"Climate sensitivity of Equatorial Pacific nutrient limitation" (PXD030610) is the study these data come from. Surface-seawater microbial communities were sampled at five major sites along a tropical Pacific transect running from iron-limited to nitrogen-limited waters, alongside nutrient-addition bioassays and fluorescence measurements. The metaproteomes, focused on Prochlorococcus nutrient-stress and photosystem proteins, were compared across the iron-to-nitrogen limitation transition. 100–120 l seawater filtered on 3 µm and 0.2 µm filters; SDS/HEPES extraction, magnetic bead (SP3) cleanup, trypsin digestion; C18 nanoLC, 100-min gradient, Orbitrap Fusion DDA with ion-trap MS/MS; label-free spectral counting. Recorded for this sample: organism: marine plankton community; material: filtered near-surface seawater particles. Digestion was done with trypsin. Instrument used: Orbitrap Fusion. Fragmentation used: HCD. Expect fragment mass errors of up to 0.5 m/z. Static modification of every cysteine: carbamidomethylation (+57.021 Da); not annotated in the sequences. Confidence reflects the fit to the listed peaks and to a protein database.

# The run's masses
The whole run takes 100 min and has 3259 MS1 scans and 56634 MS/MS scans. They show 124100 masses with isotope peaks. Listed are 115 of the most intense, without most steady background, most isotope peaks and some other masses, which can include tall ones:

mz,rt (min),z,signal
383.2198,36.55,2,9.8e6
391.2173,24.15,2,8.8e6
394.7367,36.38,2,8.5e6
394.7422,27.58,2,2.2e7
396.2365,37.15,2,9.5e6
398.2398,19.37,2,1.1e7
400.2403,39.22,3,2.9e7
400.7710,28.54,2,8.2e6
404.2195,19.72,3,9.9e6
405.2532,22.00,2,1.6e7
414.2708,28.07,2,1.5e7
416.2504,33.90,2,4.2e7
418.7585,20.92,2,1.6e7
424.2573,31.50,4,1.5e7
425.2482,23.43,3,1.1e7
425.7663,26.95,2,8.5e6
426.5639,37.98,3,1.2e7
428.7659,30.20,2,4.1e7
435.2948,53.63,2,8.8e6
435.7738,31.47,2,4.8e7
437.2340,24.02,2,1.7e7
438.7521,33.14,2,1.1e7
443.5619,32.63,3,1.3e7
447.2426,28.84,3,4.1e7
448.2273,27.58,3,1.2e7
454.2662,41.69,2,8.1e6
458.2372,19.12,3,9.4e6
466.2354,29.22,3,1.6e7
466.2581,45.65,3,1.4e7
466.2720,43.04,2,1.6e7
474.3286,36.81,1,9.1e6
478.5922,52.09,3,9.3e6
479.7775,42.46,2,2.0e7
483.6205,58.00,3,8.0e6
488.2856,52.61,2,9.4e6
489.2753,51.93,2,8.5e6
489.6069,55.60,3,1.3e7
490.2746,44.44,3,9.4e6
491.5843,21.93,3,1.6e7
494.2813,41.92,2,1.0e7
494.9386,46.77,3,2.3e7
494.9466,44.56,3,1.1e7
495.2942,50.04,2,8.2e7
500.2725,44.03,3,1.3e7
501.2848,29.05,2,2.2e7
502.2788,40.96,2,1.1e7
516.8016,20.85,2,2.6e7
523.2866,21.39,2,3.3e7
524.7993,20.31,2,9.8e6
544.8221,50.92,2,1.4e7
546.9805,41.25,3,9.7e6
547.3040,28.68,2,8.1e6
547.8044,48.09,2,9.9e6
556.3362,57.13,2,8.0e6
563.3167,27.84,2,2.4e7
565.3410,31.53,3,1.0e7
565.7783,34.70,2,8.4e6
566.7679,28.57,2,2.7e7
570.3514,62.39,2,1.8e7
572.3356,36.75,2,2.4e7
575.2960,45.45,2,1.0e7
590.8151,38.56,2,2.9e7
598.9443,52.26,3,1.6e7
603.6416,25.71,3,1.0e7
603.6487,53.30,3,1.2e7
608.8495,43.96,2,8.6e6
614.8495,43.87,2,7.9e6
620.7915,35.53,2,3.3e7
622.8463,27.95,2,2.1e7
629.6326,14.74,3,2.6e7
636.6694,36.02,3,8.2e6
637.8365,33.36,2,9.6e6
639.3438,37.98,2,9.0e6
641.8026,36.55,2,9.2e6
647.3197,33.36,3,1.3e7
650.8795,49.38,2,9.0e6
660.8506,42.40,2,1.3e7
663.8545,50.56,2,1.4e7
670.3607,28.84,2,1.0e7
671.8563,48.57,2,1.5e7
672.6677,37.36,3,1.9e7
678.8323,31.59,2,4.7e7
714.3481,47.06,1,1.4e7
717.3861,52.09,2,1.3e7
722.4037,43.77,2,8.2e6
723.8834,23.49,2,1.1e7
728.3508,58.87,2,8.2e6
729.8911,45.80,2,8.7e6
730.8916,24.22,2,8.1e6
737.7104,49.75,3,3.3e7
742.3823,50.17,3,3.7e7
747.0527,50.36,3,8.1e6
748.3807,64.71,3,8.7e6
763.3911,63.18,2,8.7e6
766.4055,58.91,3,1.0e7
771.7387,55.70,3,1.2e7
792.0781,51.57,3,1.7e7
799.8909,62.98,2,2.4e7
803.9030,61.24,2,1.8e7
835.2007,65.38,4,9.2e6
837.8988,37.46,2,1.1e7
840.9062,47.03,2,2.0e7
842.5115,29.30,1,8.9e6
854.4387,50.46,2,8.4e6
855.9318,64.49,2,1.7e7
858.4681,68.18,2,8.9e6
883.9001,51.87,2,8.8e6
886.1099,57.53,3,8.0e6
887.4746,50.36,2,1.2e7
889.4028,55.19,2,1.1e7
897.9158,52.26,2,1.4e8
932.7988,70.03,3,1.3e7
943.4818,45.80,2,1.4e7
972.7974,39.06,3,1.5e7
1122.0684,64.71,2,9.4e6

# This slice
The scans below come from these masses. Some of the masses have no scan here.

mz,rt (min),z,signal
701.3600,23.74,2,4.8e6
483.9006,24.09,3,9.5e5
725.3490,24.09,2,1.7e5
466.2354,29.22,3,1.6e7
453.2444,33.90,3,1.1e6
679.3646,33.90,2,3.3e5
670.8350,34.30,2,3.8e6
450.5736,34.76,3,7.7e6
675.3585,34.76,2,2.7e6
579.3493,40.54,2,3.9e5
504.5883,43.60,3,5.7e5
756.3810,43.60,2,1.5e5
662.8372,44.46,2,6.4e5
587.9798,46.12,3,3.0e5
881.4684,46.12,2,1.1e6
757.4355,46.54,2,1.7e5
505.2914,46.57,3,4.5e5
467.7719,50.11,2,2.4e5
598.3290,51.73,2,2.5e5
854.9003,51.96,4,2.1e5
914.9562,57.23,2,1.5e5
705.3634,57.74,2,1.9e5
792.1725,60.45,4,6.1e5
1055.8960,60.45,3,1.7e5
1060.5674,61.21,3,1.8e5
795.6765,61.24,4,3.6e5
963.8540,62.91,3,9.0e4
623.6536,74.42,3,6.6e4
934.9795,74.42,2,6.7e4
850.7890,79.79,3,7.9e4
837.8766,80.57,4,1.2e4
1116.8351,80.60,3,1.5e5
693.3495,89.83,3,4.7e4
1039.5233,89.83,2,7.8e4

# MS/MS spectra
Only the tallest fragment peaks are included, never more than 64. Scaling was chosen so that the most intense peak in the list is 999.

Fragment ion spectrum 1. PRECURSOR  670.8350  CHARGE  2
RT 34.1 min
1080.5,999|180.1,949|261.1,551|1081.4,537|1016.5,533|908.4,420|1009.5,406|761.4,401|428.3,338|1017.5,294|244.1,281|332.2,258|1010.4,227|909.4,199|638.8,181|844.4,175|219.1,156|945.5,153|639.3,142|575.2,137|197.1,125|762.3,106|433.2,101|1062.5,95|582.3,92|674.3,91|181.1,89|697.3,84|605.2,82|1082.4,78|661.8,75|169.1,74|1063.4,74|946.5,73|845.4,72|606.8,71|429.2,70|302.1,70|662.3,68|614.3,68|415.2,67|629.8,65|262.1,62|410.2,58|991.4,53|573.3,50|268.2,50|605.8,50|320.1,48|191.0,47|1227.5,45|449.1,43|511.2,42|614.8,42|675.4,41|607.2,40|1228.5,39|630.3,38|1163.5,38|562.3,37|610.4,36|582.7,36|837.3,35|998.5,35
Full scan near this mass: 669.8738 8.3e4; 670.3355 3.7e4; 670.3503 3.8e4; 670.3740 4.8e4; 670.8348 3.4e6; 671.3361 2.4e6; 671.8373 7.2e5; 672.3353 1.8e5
Matched peaks: 244.1 y2 +PK | 428.3 y4 +PS | 575.2 y5 +M(ox) | 674.3 y6 +V | 761.4 y7 +S | 908.4 y8 +F | 1009.5 y9 +T | 1227.5 y11 +MS | 614.3 y11++ | 332.2 b3 +IMS | 433.2 b4 +T | 410.2 y4-H2O | 991.4 y9-H2O | 605.2 y11-H2O++ | 415.2 b4-H2O | 562.3 b5-H2O | 639.3 a6 | 661.8 precursor-H2O++ | 429.2 y4 isotope | 675.4 y6 isotope | 762.3 y7 isotope | 909.4 y8 isotope | 1228.5 y11 isotope
Proposed peptides:
1. IMSTFSVM(ox)PSPK: very strong

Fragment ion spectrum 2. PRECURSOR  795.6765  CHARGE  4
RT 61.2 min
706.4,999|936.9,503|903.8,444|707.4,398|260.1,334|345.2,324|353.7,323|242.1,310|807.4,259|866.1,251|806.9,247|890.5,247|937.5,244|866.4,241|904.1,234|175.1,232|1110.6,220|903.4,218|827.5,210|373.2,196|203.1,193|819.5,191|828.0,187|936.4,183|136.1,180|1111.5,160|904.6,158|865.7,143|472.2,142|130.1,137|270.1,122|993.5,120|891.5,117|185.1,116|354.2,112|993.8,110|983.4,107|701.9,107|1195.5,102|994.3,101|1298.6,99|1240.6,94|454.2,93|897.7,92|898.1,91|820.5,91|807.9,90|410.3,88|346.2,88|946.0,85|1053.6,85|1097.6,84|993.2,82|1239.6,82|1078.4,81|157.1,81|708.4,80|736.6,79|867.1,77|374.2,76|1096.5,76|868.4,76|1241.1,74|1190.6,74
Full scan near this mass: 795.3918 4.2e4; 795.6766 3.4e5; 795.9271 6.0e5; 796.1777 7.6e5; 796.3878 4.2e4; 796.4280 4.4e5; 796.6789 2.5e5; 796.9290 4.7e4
Matched peaks: -
Proposed peptides: none found

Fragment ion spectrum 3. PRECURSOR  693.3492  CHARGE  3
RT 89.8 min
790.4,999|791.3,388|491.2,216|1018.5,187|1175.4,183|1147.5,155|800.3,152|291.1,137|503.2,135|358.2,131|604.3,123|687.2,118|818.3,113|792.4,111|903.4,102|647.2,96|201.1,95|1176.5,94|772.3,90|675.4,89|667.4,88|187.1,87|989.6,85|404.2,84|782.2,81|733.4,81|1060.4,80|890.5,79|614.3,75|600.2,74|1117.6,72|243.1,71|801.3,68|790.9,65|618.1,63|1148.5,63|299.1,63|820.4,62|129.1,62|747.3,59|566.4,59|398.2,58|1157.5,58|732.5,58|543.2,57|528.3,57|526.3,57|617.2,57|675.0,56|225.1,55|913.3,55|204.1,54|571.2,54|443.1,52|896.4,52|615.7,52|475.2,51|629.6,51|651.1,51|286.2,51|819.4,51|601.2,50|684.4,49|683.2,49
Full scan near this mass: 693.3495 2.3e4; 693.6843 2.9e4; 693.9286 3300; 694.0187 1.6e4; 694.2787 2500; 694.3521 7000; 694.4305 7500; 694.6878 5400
Matched peaks: 204.1 y2 +GK | 291.1 y3 +S | 404.2 y4 +L | 491.2 y5 +S | 604.3 y6 +L | 733.4 y7 +E | 790.4 y8 +G | 903.4 y9 +I | 1018.5 y10 +D | 1147.5 y11 +E | 503.2 b5 | 618.1 b6 +D | 818.3 b8 +SI | 1060.4 b10 +LE | 1175.4 b11 +D | 129.1 y1-H2O | 187.1 y2-NH3 | 772.3 y8-H2O | 299.1 b4-H2O | 600.2 b6-H2O | 800.3 b8-H2O | 913.3 b9-H2O | 1157.5 b11-H2O | 475.2 a5 | 687.2 b7-H2O or y13++ | 801.3 b8-H2O isotope | 819.4 b8 isotope | 1148.5 y11 isotope | 1176.5 b11 isotope
Proposed peptides:
1. SGTAWDSILEDIGELSLSGK: very strong

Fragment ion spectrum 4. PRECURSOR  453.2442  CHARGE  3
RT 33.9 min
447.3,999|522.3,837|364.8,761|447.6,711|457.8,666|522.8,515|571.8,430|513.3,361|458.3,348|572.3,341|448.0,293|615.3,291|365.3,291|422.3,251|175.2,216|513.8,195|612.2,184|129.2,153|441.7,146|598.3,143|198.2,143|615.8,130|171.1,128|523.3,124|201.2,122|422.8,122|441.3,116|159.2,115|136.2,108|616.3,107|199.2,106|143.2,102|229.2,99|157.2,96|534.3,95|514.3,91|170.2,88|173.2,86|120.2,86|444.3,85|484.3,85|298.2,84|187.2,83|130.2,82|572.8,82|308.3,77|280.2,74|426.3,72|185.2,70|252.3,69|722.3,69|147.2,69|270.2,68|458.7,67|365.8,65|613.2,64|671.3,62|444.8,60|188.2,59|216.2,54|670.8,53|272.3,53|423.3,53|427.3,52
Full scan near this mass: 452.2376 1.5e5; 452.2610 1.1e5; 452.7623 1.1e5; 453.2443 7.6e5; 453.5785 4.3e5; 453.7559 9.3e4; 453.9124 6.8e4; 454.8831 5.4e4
Matched peaks: 175.2 y1 +R | 308.3 y5++ | 364.8 y6++ +I | 422.3 y7++ +D | 522.3 y9++ +EA | 571.8 y10++ +V | 216.2 b2 +QS | 157.2 y1-H2O | 484.3 y4-NH3 | 598.3 y5-NH3 | 198.2 b2-H2O | 298.2 b3-NH3 | 444.3 y3 or b4 | 457.8 y8++ or b9++ | 615.3 y5 or y11++ | 447.3 precursor-H2O+++
Proposed peptides:
1. QSVEADINGLRR: strong

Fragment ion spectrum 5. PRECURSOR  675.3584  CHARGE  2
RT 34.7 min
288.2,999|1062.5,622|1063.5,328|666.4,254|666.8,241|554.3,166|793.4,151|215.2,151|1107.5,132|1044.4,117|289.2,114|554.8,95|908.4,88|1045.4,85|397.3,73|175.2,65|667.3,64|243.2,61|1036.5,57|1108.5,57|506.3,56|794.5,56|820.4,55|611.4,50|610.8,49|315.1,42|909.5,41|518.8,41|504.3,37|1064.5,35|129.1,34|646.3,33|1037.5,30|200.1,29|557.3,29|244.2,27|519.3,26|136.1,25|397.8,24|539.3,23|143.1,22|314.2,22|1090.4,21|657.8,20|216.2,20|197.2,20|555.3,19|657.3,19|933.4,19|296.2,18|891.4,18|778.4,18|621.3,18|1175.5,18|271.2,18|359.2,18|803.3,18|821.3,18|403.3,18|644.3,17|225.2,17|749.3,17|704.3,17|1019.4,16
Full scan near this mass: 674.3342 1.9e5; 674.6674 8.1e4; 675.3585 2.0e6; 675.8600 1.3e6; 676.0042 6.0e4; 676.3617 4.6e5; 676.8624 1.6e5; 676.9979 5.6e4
Matched peaks: 175.2 y1 +R | 288.2 y2 +L | 646.3 y5 +KTE | 793.4 y6 +F | 397.3 y6++ | 908.4 y7 +D | 1036.5 y8 +Q | 518.8 y8++ | 1107.5 y9 +A | 554.3 y9++ | 610.8 y10++ +I | 243.2 b2 +EI | 314.2 b3 +A | 557.3 b5 +QD | 704.3 b6 +F | 1062.5 b9 +KTE | 1090.4 y9-NH3 | 296.2 b3-H2O | 539.3 b5-H2O | 1044.4 b9-H2O | 215.2 a2 | 666.4 precursor-H2O++ | 794.5 y6 isotope | 909.5 y7 isotope | 1037.5 y8 isotope | 1063.5 b9 isotope | 1108.5 y9 isotope
Proposed peptides:
1. EIAQDFKTELR: very strong

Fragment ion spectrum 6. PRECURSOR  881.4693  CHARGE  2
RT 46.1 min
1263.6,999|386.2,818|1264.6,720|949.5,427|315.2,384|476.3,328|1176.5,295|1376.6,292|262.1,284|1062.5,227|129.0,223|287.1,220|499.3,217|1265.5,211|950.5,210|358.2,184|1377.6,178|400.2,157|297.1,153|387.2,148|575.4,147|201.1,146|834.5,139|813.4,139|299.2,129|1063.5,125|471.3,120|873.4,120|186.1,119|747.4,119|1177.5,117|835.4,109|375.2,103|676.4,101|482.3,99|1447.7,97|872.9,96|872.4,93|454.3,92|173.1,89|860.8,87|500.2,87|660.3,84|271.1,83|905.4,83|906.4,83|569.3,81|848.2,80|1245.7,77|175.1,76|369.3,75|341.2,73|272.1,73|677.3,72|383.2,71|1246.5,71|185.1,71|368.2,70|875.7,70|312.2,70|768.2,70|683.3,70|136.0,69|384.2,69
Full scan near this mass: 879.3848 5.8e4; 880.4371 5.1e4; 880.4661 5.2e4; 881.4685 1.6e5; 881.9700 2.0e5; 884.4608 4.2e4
Matched peaks: 262.1 y2 +KD | 375.2 y3 +L | 476.3 y4 +T | 575.4 y5 +V | 676.4 y6 +T | 747.4 y7 +A | 834.5 y8 +S | 949.5 y9 +D | 1062.5 y10 +I | 1176.5 y11 +N | 1263.6 y12 +S | 1376.6 y13 +I | 1447.7 y14 +A | 201.1 b2 +VT | 315.2 b3 +N | 386.2 b4 +A | 499.3 b5 +I | 813.4 b8 +SNI | 1245.7 y12-H2O | 297.1 b3-H2O | 368.2 b4-H2O | 369.3 b4-NH3 | 482.3 b5-NH3 | 569.3 b6-NH3 | 683.3 b7-NH3 | 173.1 a2 | 287.1 a3 | 471.3 a5 | 358.2 a4 or y3-NH3 | 872.4 precursor-H2O++ | 387.2 b4 isotope | 500.2 b5 isotope | 950.5 y9 isotope | 1063.5 y10 isotope | 1177.5 y11 isotope | 1264.6 y12 isotope | 1377.6 y13 isotope
Proposed peptides:
1. VTNAISNIDSATVTLKD: very strong

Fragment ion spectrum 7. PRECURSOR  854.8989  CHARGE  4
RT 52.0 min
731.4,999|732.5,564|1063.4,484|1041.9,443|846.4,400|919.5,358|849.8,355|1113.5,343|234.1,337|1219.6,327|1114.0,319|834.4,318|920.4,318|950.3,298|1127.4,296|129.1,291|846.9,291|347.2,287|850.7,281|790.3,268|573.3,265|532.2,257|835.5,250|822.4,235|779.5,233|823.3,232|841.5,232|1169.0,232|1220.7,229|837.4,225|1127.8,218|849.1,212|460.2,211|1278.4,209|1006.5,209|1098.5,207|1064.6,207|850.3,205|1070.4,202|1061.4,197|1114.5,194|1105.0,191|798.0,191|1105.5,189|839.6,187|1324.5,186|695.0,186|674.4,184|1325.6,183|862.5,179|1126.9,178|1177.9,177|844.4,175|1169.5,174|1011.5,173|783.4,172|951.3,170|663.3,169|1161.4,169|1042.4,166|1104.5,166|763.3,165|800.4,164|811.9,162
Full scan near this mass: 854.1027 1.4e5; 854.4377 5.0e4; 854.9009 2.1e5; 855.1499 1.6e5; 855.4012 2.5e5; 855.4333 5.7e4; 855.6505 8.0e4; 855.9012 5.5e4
Matched peaks: 234.1 y2 +SK | 347.2 y3 +I | 460.2 y4 +L | 573.3 y5 +L | 674.4 y6 +T | 731.4 y7 +G | 862.5 y8 +M | 919.5 y9 +G | 1006.5 y10 +S | 837.4 y18++ | 1011.5 y21++ +TM(ox)T | 1113.5 y23++ +GF | 790.3 b7 | 950.3 b8 +C | 1063.4 b9 +L | 822.4 b14++ | 1041.9 b18++ | 1070.4 b19++ +G | 1098.5 b20++ +G | 1127.4 b21++ +G | 129.1 y1-H2O | 532.2 b9++ or y11++ | 1177.9 y24++ or b22++ | 732.5 y7 isotope | 951.3 b8 isotope | 1064.6 b9 isotope
Proposed peptides:
1. KEAEGCDCLQGFTM(ox)THSLGGGTGSGMGTLLISK: very strong

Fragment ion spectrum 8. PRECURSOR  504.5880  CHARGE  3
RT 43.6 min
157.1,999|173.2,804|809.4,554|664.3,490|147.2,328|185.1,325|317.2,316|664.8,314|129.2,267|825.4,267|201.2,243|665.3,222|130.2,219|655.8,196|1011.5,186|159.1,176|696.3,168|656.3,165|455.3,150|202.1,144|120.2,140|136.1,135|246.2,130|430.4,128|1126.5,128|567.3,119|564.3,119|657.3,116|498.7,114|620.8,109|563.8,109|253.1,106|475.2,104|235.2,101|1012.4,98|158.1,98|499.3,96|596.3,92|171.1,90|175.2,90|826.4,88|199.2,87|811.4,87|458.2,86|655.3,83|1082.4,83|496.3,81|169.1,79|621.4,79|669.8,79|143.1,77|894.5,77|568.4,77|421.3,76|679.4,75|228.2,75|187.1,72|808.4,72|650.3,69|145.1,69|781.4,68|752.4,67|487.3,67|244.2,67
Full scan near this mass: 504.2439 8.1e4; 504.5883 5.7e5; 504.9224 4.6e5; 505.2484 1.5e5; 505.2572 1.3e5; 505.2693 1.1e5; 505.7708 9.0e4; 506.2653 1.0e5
Matched peaks: 147.2 y1 +K | 246.2 y2 +V | 317.2 y3 +A | 430.4 y4 +L | 567.3 y5 +H | 696.3 y6 +E | 825.4 y7 +E | 1011.5 y8 +W | 1126.5 y9 +D | 564.3 y9++ | 620.8 y10++ +N | 664.3 y11++ +S | 185.1 b2 +AL | 1082.4 b9 | 129.2 y1-H2O | 228.2 y2-H2O | 679.4 y6-NH3 | 808.4 y7-NH3 | 157.1 a2 | 244.2 a3 | 498.7 precursor-H2O+++ | 159.1 immonium W | 826.4 y7 isotope | 1012.4 y8 isotope
Proposed peptides:
1. ALSNDWEEHLAVK: very strong

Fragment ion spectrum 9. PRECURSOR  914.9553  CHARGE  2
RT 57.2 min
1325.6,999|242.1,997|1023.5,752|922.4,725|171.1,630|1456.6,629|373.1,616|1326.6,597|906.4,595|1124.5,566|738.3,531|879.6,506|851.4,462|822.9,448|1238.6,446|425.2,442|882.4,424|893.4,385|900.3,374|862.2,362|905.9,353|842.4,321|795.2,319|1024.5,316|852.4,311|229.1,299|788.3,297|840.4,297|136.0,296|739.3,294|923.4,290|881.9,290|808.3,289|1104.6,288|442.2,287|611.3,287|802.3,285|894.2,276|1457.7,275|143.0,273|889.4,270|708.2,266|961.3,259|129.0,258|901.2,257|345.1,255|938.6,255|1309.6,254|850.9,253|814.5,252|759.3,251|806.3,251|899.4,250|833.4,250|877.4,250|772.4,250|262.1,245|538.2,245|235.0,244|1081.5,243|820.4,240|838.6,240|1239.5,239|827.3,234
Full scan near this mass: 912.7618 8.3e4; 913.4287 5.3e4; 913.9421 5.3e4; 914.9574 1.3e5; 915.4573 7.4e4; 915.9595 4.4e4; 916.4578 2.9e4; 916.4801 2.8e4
Matched peaks: 262.1 y2 +SR | 425.2 y3 +Y | 538.2 y4 +L | 738.3 y6 +AE | 851.4 y7 +I | 922.4 y8 +A | 1023.5 y9 +T | 1124.5 y10 +T | 1238.6 y11 +N | 1325.6 y12 +S | 1456.6 y13 +M | 879.6 y16++ +VAM | 171.1 b2 +AV | 242.1 b3 +A | 373.1 b4 +M | 806.3 b8 | 833.4 y7-H2O | 788.3 b8-H2O | 889.4 b9-H2O | 961.3 b10-NH3 | 143.0 a2 | 345.1 a4 | 906.4 precursor-H2O++ | 136.0 immonium Y | 739.3 y6 isotope | 852.4 y7 isotope | 923.4 y8 isotope | 1024.5 y9 isotope | 1239.5 y11 isotope | 1326.6 y12 isotope | 1457.7 y13 isotope
Proposed peptides:
1. AVAMMSNTTAIAELYSR: very strong

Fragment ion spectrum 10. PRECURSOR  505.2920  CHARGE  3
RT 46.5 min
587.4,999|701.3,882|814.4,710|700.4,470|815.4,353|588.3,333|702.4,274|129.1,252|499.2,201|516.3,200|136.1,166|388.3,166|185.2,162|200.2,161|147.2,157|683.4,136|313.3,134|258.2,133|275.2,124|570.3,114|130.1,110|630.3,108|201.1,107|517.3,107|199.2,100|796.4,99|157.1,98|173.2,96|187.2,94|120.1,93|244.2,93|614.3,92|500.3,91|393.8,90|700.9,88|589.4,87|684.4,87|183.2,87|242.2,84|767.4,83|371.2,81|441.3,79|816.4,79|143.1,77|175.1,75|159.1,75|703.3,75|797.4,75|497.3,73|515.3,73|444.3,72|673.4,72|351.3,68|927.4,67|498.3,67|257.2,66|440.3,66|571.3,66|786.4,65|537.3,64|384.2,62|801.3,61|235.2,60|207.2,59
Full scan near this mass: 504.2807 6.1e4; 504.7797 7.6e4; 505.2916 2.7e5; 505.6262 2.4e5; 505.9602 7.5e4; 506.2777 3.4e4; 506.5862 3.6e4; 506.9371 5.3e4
Matched peaks: 147.2 y1 +K | 275.2 y2 +Q | 388.3 y3 +L | 516.3 y4 +Q | 587.4 y5 +A | 700.4 y6 +I | 700.9 y13++ | 444.3 b4 | 515.3 b5 +A | 630.3 b6 +D | 701.3 b7 +A | 814.4 b8 +L | 927.4 b9 +I | 129.1 y1-H2O | 257.2 y2-H2O | 371.2 y3-NH3 | 183.2 b2-H2O | 497.3 b5-H2O | 796.4 b8-H2O | 173.2 a2 | 258.2 y2-NH3 or b5++ | 683.4 b7-H2O or y6-NH3 | 588.3 y5 isotope | 702.4 b7 isotope | 815.4 b8 isotope
Proposed peptides:
1. LSDKADALIAQLQK: very strong

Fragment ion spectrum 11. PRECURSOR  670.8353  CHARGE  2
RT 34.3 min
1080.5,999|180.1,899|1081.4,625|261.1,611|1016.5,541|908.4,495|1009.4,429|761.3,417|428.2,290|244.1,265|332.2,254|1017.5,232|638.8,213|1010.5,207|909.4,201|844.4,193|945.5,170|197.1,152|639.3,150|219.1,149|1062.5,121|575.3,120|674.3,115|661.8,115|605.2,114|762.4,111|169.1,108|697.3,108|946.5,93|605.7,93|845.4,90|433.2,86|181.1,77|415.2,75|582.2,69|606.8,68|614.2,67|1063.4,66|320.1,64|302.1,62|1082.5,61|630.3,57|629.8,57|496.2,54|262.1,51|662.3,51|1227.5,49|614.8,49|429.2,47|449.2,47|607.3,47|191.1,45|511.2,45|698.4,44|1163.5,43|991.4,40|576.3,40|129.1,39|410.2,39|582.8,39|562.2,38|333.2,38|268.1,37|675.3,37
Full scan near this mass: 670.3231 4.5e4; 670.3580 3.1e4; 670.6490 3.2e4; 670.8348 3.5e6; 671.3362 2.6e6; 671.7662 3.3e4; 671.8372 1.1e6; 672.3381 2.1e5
Same precursor as scan 1 and at about the same time. The peaks in common include scan 1's y4, y5, y6, y7, y8, y9, y11 and y11++.
Matched peaks: 244.1 y2 +PK | 428.2 y4 +PS | 575.3 y5 +M(ox) | 674.3 y6 +V | 761.3 y7 +S | 908.4 y8 +F | 1009.4 y9 +T | 1227.5 y11 +MS | 614.2 y11++ | 332.2 b3 +IMS | 433.2 b4 +T | 1010.5 b9 | 129.1 y1-H2O | 410.2 y4-H2O | 991.4 y9-H2O | 605.2 y11-H2O++ | 415.2 b4-H2O | 562.2 b5-H2O | 639.3 a6 | 661.8 precursor-H2O++ | 429.2 y4 isotope | 576.3 y5 isotope | 675.3 y6 isotope | 762.4 y7 isotope | 909.4 y8 isotope
Proposed peptides:
1. IMSTFSVM(ox)PSPK: very strong

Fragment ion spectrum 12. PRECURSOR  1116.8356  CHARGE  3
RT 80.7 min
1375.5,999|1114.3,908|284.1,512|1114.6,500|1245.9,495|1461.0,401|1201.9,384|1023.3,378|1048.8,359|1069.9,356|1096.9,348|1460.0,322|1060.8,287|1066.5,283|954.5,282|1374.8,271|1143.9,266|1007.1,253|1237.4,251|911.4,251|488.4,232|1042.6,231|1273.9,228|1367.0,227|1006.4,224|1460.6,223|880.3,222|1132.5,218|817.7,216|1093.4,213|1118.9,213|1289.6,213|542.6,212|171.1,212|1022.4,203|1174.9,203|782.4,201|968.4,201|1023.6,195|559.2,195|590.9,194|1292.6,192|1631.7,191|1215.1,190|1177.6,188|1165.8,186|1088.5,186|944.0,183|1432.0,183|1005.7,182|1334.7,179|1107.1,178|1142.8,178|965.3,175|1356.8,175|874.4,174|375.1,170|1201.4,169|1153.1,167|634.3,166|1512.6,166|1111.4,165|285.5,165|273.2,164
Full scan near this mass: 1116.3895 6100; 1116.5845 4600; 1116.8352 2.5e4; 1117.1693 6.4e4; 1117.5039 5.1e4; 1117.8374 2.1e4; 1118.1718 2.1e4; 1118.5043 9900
Matched peaks: 782.4 y6 | 1069.9 y17++ | 1201.9 y19++ +TY | 1374.8 y23++ | 1460.0 y25++ +GL | 171.1 b2 +VA | 284.1 b3 +I | 488.4 b5 +FG | 1048.8 b11 | 954.5 y15++ or y24+++
Proposed peptides:
1. VAIFGLGDSSTYTENYCDAMEELHSYFTK: strong

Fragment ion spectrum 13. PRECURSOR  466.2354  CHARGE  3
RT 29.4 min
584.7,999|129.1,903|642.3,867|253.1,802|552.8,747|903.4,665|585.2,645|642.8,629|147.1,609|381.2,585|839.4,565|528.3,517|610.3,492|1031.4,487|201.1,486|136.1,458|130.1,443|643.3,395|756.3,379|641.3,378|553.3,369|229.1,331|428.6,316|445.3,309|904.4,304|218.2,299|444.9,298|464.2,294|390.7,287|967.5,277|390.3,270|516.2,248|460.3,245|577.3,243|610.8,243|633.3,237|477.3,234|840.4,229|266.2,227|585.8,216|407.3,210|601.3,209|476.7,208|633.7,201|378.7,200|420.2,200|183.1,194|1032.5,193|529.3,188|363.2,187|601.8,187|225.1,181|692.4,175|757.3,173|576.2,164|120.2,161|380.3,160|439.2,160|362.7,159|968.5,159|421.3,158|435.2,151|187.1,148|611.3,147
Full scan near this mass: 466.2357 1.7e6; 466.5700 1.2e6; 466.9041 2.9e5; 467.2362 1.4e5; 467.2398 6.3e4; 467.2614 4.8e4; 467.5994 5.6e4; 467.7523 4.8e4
Matched peaks: 147.1 y1 +K | 218.2 y2 +A | 381.2 y3 +Y | 528.3 y4 +M(ox) | 903.4 y7 +FDL | 1031.4 y8 +K | 516.2 y8++ | 584.7 y9++ +H | 390.3 y9+++ | 642.3 y10++ +D | 428.6 y10+++ | 229.1 b2 +ID | 253.1 b6+++ | 435.2 b7++ +L | 129.1 y1-H2O | 363.2 y3-H2O | 633.3 y10-H2O++ | 477.3 b4-NH3 | 201.1 a2 | 378.7 y6++ or b6++ | 641.3 y5 or b5 | 756.3 y6 or b6 | 460.3 precursor-H2O+++ | 120.2 immonium F | 136.1 immonium Y | 529.3 y4 isotope | 904.4 y7 isotope | 1032.5 y8 isotope
Proposed peptides:
1. IDHKFDLM(ox)YAK: strong

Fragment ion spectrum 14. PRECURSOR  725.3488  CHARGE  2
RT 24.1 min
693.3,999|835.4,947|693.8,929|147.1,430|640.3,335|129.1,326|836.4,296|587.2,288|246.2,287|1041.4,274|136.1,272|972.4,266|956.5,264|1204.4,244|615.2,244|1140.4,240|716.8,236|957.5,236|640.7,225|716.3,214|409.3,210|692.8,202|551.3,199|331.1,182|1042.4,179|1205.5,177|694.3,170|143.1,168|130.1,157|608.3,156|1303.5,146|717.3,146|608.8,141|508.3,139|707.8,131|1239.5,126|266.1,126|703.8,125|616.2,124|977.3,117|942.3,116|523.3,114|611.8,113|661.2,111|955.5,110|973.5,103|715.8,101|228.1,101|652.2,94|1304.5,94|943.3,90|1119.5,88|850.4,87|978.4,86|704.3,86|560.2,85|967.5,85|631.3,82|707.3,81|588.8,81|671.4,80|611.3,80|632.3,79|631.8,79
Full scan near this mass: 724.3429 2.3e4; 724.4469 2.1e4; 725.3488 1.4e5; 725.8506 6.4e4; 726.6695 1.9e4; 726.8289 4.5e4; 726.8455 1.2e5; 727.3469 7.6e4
Matched peaks: 147.1 y1 +K | 246.2 y2 +V | 409.3 y3 +Y | 508.3 y4 +V | 835.4 y7 +PTE | 972.4 y8 +H | 1119.5 y9 +M(ox) | 560.2 y9++ | 640.3 y10++ +C | 331.1 b3 +GIC | 615.2 b5 +M(ox)H | 942.3 b8 +PTE | 1041.4 b9 +V | 1204.4 b10 +Y | 1303.5 b11 +V | 129.1 y1-H2O | 228.1 y2-H2O | 143.1 a2 | 587.2 a5 | 716.3 precursor-H2O++ | 136.1 immonium Y | 616.2 b5 isotope | 836.4 y7 isotope | 973.5 y8 isotope | 1042.4 b9 isotope | 1205.5 b10 isotope | 1304.5 b11 isotope
Proposed peptides:
1. GICM(ox)HPTEVYVK: very strong

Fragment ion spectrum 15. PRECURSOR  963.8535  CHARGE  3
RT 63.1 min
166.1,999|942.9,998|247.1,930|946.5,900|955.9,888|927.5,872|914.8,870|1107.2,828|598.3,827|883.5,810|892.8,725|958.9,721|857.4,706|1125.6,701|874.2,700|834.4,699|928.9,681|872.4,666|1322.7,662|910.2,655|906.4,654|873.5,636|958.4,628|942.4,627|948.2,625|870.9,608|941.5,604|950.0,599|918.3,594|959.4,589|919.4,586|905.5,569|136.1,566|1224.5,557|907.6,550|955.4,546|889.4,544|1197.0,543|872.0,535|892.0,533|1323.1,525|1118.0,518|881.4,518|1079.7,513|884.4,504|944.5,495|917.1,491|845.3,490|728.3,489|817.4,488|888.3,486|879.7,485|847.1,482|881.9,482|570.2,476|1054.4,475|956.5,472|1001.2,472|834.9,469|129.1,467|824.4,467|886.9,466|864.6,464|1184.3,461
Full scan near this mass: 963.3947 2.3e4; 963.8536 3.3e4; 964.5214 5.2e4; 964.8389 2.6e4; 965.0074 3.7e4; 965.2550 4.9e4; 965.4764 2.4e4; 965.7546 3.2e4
Matched peaks: 1323.1 y25++ | 942.4 b10 | 728.3 b14++ | 129.1 y1-H2O | 136.1 immonium Y
Proposed peptides:
1. DAGTITGLNVMRIINEPTAAAIAYGLDK as its M+1 isotope: very weak

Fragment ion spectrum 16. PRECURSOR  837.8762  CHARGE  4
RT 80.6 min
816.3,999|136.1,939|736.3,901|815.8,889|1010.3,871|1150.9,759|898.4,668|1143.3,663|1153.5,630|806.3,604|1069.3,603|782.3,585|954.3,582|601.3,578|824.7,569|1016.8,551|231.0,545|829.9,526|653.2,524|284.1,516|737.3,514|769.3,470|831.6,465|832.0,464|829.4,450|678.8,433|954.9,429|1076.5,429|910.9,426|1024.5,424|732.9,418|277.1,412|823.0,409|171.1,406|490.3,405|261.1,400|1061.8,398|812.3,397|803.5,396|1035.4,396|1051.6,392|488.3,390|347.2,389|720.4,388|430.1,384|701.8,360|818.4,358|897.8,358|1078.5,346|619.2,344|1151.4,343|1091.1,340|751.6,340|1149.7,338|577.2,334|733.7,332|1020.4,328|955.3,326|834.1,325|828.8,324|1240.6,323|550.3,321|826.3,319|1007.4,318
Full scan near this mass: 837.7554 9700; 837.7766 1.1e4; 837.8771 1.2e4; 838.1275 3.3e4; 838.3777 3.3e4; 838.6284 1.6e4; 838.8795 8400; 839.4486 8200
The same neutral mass as scan 12, in a different charge state and at about the same time. The peaks in common include scan 12's b2, b3, b5 and y6.
Matched peaks: 782.3 y6 | 1024.5 y8 +EL | 1153.5 y9 +E | 954.3 y15++ | 1069.3 y17++ +TE | 1150.9 y18++ +Y | 171.1 b2 +VA | 284.1 b3 +I | 488.3 b5 +FG | 601.3 b6 +L | 897.8 y14++ or y22+++ | 136.1 immonium Y
Proposed peptides:
1. VAIFGLGDSSTYTENYCDAMEELHSYFTK: very strong

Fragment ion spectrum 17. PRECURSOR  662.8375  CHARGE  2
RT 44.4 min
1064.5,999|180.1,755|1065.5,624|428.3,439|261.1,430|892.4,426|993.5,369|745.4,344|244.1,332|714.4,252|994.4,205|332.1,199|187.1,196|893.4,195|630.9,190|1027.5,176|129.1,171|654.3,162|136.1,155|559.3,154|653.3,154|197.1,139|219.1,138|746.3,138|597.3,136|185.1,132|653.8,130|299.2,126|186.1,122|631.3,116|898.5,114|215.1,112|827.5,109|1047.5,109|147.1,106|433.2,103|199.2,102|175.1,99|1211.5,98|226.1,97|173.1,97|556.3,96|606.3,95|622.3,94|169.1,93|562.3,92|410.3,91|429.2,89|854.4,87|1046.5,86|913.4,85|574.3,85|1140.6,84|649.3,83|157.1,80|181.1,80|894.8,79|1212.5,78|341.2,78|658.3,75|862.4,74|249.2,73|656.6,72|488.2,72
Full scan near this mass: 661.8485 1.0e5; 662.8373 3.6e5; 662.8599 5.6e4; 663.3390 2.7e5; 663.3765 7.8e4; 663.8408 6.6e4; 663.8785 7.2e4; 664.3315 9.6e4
Against scan 1, the neutral mass is about 16.00 Da lighter. Shared peaks include that scan's b3, b4, y2 and y4. Shifted by that mass: scan 1's y5 to 559.3, y6 to 658.3, y7 to 745.4, y8 to 892.4, y9 to 993.5.
Matched peaks: 147.1 y1 +K | 244.1 y2 +P | 428.3 y4 +PS | 559.3 y5 +M | 658.3 y6 +V | 745.4 y7 +S | 892.4 y8 +F | 993.5 y9 +T | 1211.5 y11 +MS | 606.3 y11++ | 332.1 b3 +IMS | 433.2 b4 +T | 129.1 y1-H2O | 226.1 y2-H2O | 488.2 y9-H2O++ | 562.3 b5-H2O | 649.3 b6-H2O | 653.8 precursor-H2O++ | 429.2 y4 isotope | 746.3 y7 isotope | 893.4 y8 isotope | 1212.5 y11 isotope
Proposed peptides:
1. IMSTFSVMPSPK: very strong

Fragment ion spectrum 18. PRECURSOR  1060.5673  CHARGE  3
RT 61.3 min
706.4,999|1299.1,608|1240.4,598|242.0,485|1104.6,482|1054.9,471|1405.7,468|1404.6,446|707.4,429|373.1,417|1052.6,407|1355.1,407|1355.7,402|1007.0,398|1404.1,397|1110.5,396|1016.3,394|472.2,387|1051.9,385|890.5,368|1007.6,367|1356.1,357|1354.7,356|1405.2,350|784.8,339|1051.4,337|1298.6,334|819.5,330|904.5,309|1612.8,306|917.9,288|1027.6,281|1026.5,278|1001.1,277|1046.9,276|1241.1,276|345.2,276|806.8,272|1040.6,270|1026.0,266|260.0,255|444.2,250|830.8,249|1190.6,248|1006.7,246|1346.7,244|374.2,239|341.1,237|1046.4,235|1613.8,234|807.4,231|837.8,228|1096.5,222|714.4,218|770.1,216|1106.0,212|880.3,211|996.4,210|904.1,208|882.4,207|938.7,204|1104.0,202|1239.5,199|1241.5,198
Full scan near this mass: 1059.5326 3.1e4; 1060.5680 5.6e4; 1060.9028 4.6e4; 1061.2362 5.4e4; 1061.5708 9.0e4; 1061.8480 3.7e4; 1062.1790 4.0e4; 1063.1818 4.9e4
Matched peaks: -
Proposed peptides: not identified

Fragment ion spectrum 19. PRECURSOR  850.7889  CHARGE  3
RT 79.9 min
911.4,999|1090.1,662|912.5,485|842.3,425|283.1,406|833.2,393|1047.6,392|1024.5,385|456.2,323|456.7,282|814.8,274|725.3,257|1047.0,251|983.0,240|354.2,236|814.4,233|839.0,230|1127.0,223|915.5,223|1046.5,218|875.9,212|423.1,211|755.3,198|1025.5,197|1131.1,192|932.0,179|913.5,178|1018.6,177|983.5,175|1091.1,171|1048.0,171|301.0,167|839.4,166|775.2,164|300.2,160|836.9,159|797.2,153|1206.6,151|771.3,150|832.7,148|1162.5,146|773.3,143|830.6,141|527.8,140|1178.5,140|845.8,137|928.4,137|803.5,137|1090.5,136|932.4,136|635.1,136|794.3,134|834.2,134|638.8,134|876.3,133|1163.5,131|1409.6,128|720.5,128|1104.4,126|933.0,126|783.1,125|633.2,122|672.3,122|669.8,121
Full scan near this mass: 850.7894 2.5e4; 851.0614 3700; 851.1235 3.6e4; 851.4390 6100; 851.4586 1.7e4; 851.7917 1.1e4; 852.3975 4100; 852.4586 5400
Matched peaks: -
Proposed peptides: unassigned

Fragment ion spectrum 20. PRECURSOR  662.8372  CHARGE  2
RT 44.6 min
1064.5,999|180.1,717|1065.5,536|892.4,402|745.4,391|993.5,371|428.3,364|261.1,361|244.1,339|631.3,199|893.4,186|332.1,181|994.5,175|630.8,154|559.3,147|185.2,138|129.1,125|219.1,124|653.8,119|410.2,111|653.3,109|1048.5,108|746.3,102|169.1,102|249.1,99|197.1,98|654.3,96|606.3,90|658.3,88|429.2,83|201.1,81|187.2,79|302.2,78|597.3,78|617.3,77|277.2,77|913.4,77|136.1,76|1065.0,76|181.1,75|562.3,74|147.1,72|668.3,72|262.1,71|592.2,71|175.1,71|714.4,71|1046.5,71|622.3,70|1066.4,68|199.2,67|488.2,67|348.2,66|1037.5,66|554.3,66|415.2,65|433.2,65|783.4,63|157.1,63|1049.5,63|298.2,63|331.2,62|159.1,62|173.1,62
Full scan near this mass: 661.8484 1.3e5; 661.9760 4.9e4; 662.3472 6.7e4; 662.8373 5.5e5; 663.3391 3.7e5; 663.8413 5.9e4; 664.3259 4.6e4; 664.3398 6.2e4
Same precursor as scan 17 and at about the same time. Recurring here: that scan's y2, y4, y5, y6, y7, y8, y9 and y11++.
Matched peaks: 147.1 y1 +K | 244.1 y2 +P | 331.2 y3 +S | 428.3 y4 +P | 559.3 y5 +M | 658.3 y6 +V | 745.4 y7 +S | 892.4 y8 +F | 993.5 y9 +T | 606.3 y11++ +MS | 332.1 b3 +IMS | 433.2 b4 +T | 994.5 b9 | 129.1 y1-H2O | 410.2 y4-H2O | 415.2 b4-H2O | 562.3 b5-H2O | 653.8 precursor-H2O++ | 429.2 y4 isotope | 746.3 y7 isotope | 893.4 y8 isotope
Proposed peptides:
1. IMSTFSVMPSPK: very strong

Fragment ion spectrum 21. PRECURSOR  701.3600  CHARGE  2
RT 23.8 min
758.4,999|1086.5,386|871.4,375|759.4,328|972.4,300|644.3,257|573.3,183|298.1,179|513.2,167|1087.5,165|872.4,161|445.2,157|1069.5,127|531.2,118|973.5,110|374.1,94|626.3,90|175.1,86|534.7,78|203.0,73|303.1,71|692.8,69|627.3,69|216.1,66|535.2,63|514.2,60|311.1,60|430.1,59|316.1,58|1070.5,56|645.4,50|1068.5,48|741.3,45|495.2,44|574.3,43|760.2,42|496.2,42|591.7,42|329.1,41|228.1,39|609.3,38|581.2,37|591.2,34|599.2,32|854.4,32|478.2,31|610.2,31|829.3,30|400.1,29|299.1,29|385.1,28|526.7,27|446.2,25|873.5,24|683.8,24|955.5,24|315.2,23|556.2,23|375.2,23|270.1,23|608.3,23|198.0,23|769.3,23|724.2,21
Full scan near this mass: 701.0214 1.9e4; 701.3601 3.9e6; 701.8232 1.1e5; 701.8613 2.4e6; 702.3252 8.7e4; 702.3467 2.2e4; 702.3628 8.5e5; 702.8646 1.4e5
Matched peaks: 531.2 y4 | 1086.5 y9 | 203.0 b2 +DS | 316.1 b3 +I | 445.2 b4 +E | 573.3 b5 +Q | 871.4 b8 +ANI | 513.2 y4-H2O | 1068.5 y9-H2O | 1069.5 y9-NH3 | 298.1 b3-H2O | 556.2 b5-NH3 | 626.3 b6-H2O | 741.3 b7-NH3 | 854.4 b8-NH3 | 175.1 y1 or a2 | 644.3 b6 or y5 | 758.4 y6 or b7 | 446.2 b4 isotope | 574.3 b5 isotope | 872.4 b8 isotope | 1070.5 y9-NH3 isotope | 1087.5 y9 isotope
Proposed peptides:
1. DSIEQANIGWIR: moderate

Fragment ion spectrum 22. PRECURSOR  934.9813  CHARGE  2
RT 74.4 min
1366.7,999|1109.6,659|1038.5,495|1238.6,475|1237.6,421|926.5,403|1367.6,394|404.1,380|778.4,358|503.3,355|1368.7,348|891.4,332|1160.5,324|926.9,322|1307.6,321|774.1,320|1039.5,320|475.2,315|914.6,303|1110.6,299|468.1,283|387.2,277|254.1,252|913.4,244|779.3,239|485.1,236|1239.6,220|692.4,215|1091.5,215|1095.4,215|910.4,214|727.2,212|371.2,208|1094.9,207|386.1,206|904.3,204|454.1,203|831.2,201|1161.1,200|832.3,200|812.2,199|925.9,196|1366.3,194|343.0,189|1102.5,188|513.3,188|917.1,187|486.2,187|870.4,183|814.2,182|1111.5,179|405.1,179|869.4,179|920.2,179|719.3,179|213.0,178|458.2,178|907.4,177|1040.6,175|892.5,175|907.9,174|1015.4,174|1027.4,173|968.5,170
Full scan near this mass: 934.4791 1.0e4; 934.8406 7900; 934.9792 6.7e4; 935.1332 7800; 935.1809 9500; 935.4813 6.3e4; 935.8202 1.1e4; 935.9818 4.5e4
Matched peaks: 475.2 y4 | 778.4 y7 +TMA | 891.4 y8 +L | 1038.5 y9 +F | 1109.6 y10 +A | 1237.6 y11 +Q | 1366.7 y12 +E | 404.1 b4 | 503.3 b5 +V | 831.2 b8 +EQA | 371.2 y3-NH3 | 458.2 y4-NH3 | 386.1 b4-H2O | 387.2 b4-NH3 | 485.1 b5-H2O | 814.2 b8-NH3 | 1091.5 b10 or y10-H2O | 925.9 precursor-H2O++ | 926.9 precursor-NH3++ | 892.5 y8 isotope | 1039.5 y9 isotope | 1110.6 y10 isotope | 1367.6 y12 isotope
Proposed peptides:
1. TSTNVEQAFLTMASQIK: very strong

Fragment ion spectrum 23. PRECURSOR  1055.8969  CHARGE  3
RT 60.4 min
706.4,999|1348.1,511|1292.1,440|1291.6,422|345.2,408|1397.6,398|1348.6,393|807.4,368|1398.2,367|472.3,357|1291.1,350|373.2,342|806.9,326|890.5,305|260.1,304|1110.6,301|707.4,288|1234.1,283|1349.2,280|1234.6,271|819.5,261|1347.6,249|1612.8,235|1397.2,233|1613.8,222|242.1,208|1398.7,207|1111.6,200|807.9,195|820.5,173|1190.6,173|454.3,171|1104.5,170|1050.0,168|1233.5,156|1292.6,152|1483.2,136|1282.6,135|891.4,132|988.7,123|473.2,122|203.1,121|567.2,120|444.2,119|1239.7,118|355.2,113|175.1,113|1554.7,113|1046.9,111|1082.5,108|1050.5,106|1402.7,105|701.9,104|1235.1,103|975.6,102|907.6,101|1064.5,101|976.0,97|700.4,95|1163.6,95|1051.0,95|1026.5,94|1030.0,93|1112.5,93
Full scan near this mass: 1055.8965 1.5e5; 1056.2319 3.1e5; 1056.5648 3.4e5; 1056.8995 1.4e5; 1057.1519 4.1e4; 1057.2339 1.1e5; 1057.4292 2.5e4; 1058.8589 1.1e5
Matched peaks: 175.1 y1 +R | 472.3 y4 +AIL | 706.4 y6 +PH | 819.5 y7 +L | 890.5 y8 +A | 1110.6 y10 +GY | 1239.7 y11 +E | 1402.7 y12 +Y | 701.9 y12++ | 1612.8 y14 +PI | 807.4 y14++ | 975.6 y17++ +HTV | 1026.5 y18++ +T | 1104.5 y20++ +GV | 1190.6 y22++ +GD | 1234.1 y23++ +S | 1291.6 y24++ +D | 1397.6 y26++ +VL | 988.7 y28+++ +GI | 203.1 b2 +TT | 260.1 b3 +G | 373.2 b4 +I | 700.4 b7 +VLD | 242.1 b3-H2O | 355.2 b4-H2O | 567.2 b6-H2O | 345.2 a4 | 454.3 b5-H2O or y4-H2O | 1347.6 y25++ or b26++ | 1050.0 precursor-H2O+++ | 473.2 y4 isotope | 707.4 y6 isotope | 820.5 y7 isotope | 891.4 y8 isotope | 1111.6 y10 isotope | 1613.8 y14 isotope
Proposed peptides:
1. TTGIVLDSGDGVTHTVPIYEGYALPHAILR: very strong

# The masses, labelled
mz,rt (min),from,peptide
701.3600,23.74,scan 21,DSIEQANIGWIR (uncertain)
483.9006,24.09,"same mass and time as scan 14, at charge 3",GICM(ox)HPTEVYVK
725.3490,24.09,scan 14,GICM(ox)HPTEVYVK
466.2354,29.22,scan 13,IDHKFDLM(ox)YAK
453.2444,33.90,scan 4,QSVEADINGLRR
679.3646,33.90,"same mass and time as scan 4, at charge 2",QSVEADINGLRR
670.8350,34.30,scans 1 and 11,IMSTFSVM(ox)PSPK
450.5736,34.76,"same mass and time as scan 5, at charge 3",EIAQDFKTELR
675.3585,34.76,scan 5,EIAQDFKTELR
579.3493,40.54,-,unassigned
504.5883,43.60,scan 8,ALSNDWEEHLAVK
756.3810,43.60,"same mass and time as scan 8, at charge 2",ALSNDWEEHLAVK
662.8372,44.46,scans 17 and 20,IMSTFSVMPSPK
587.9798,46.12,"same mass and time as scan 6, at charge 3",VTNAISNIDSATVTLKD
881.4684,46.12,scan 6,VTNAISNIDSATVTLKD
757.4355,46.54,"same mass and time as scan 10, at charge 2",LSDKADALIAQLQK
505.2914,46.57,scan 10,LSDKADALIAQLQK
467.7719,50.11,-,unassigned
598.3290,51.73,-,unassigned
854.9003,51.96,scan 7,KEAEGCDCLQGFTM(ox)THSLGGGTGSGMGTLLISK
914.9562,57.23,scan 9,AVAMMSNTTAIAELYSR
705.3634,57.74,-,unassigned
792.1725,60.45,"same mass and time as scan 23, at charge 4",TTGIVLDSGDGVTHTVPIYEGYALPHAILR
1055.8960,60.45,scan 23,TTGIVLDSGDGVTHTVPIYEGYALPHAILR
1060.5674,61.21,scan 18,unassigned
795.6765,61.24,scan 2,unassigned
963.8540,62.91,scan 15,DAGTITGLNVMRIINEPTAAAIAYGLDK as its M+1 isotope (only a guess)
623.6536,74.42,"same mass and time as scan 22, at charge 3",TSTNVEQAFLTMASQIK
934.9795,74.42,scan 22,TSTNVEQAFLTMASQIK
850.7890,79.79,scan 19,unassigned
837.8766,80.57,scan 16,VAIFGLGDSSTYTENYCDAMEELHSYFTK
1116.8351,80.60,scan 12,VAIFGLGDSSTYTENYCDAMEELHSYFTK
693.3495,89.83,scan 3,SGTAWDSILEDIGELSLSGK
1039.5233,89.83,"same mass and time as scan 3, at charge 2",SGTAWDSILEDIGELSLSGK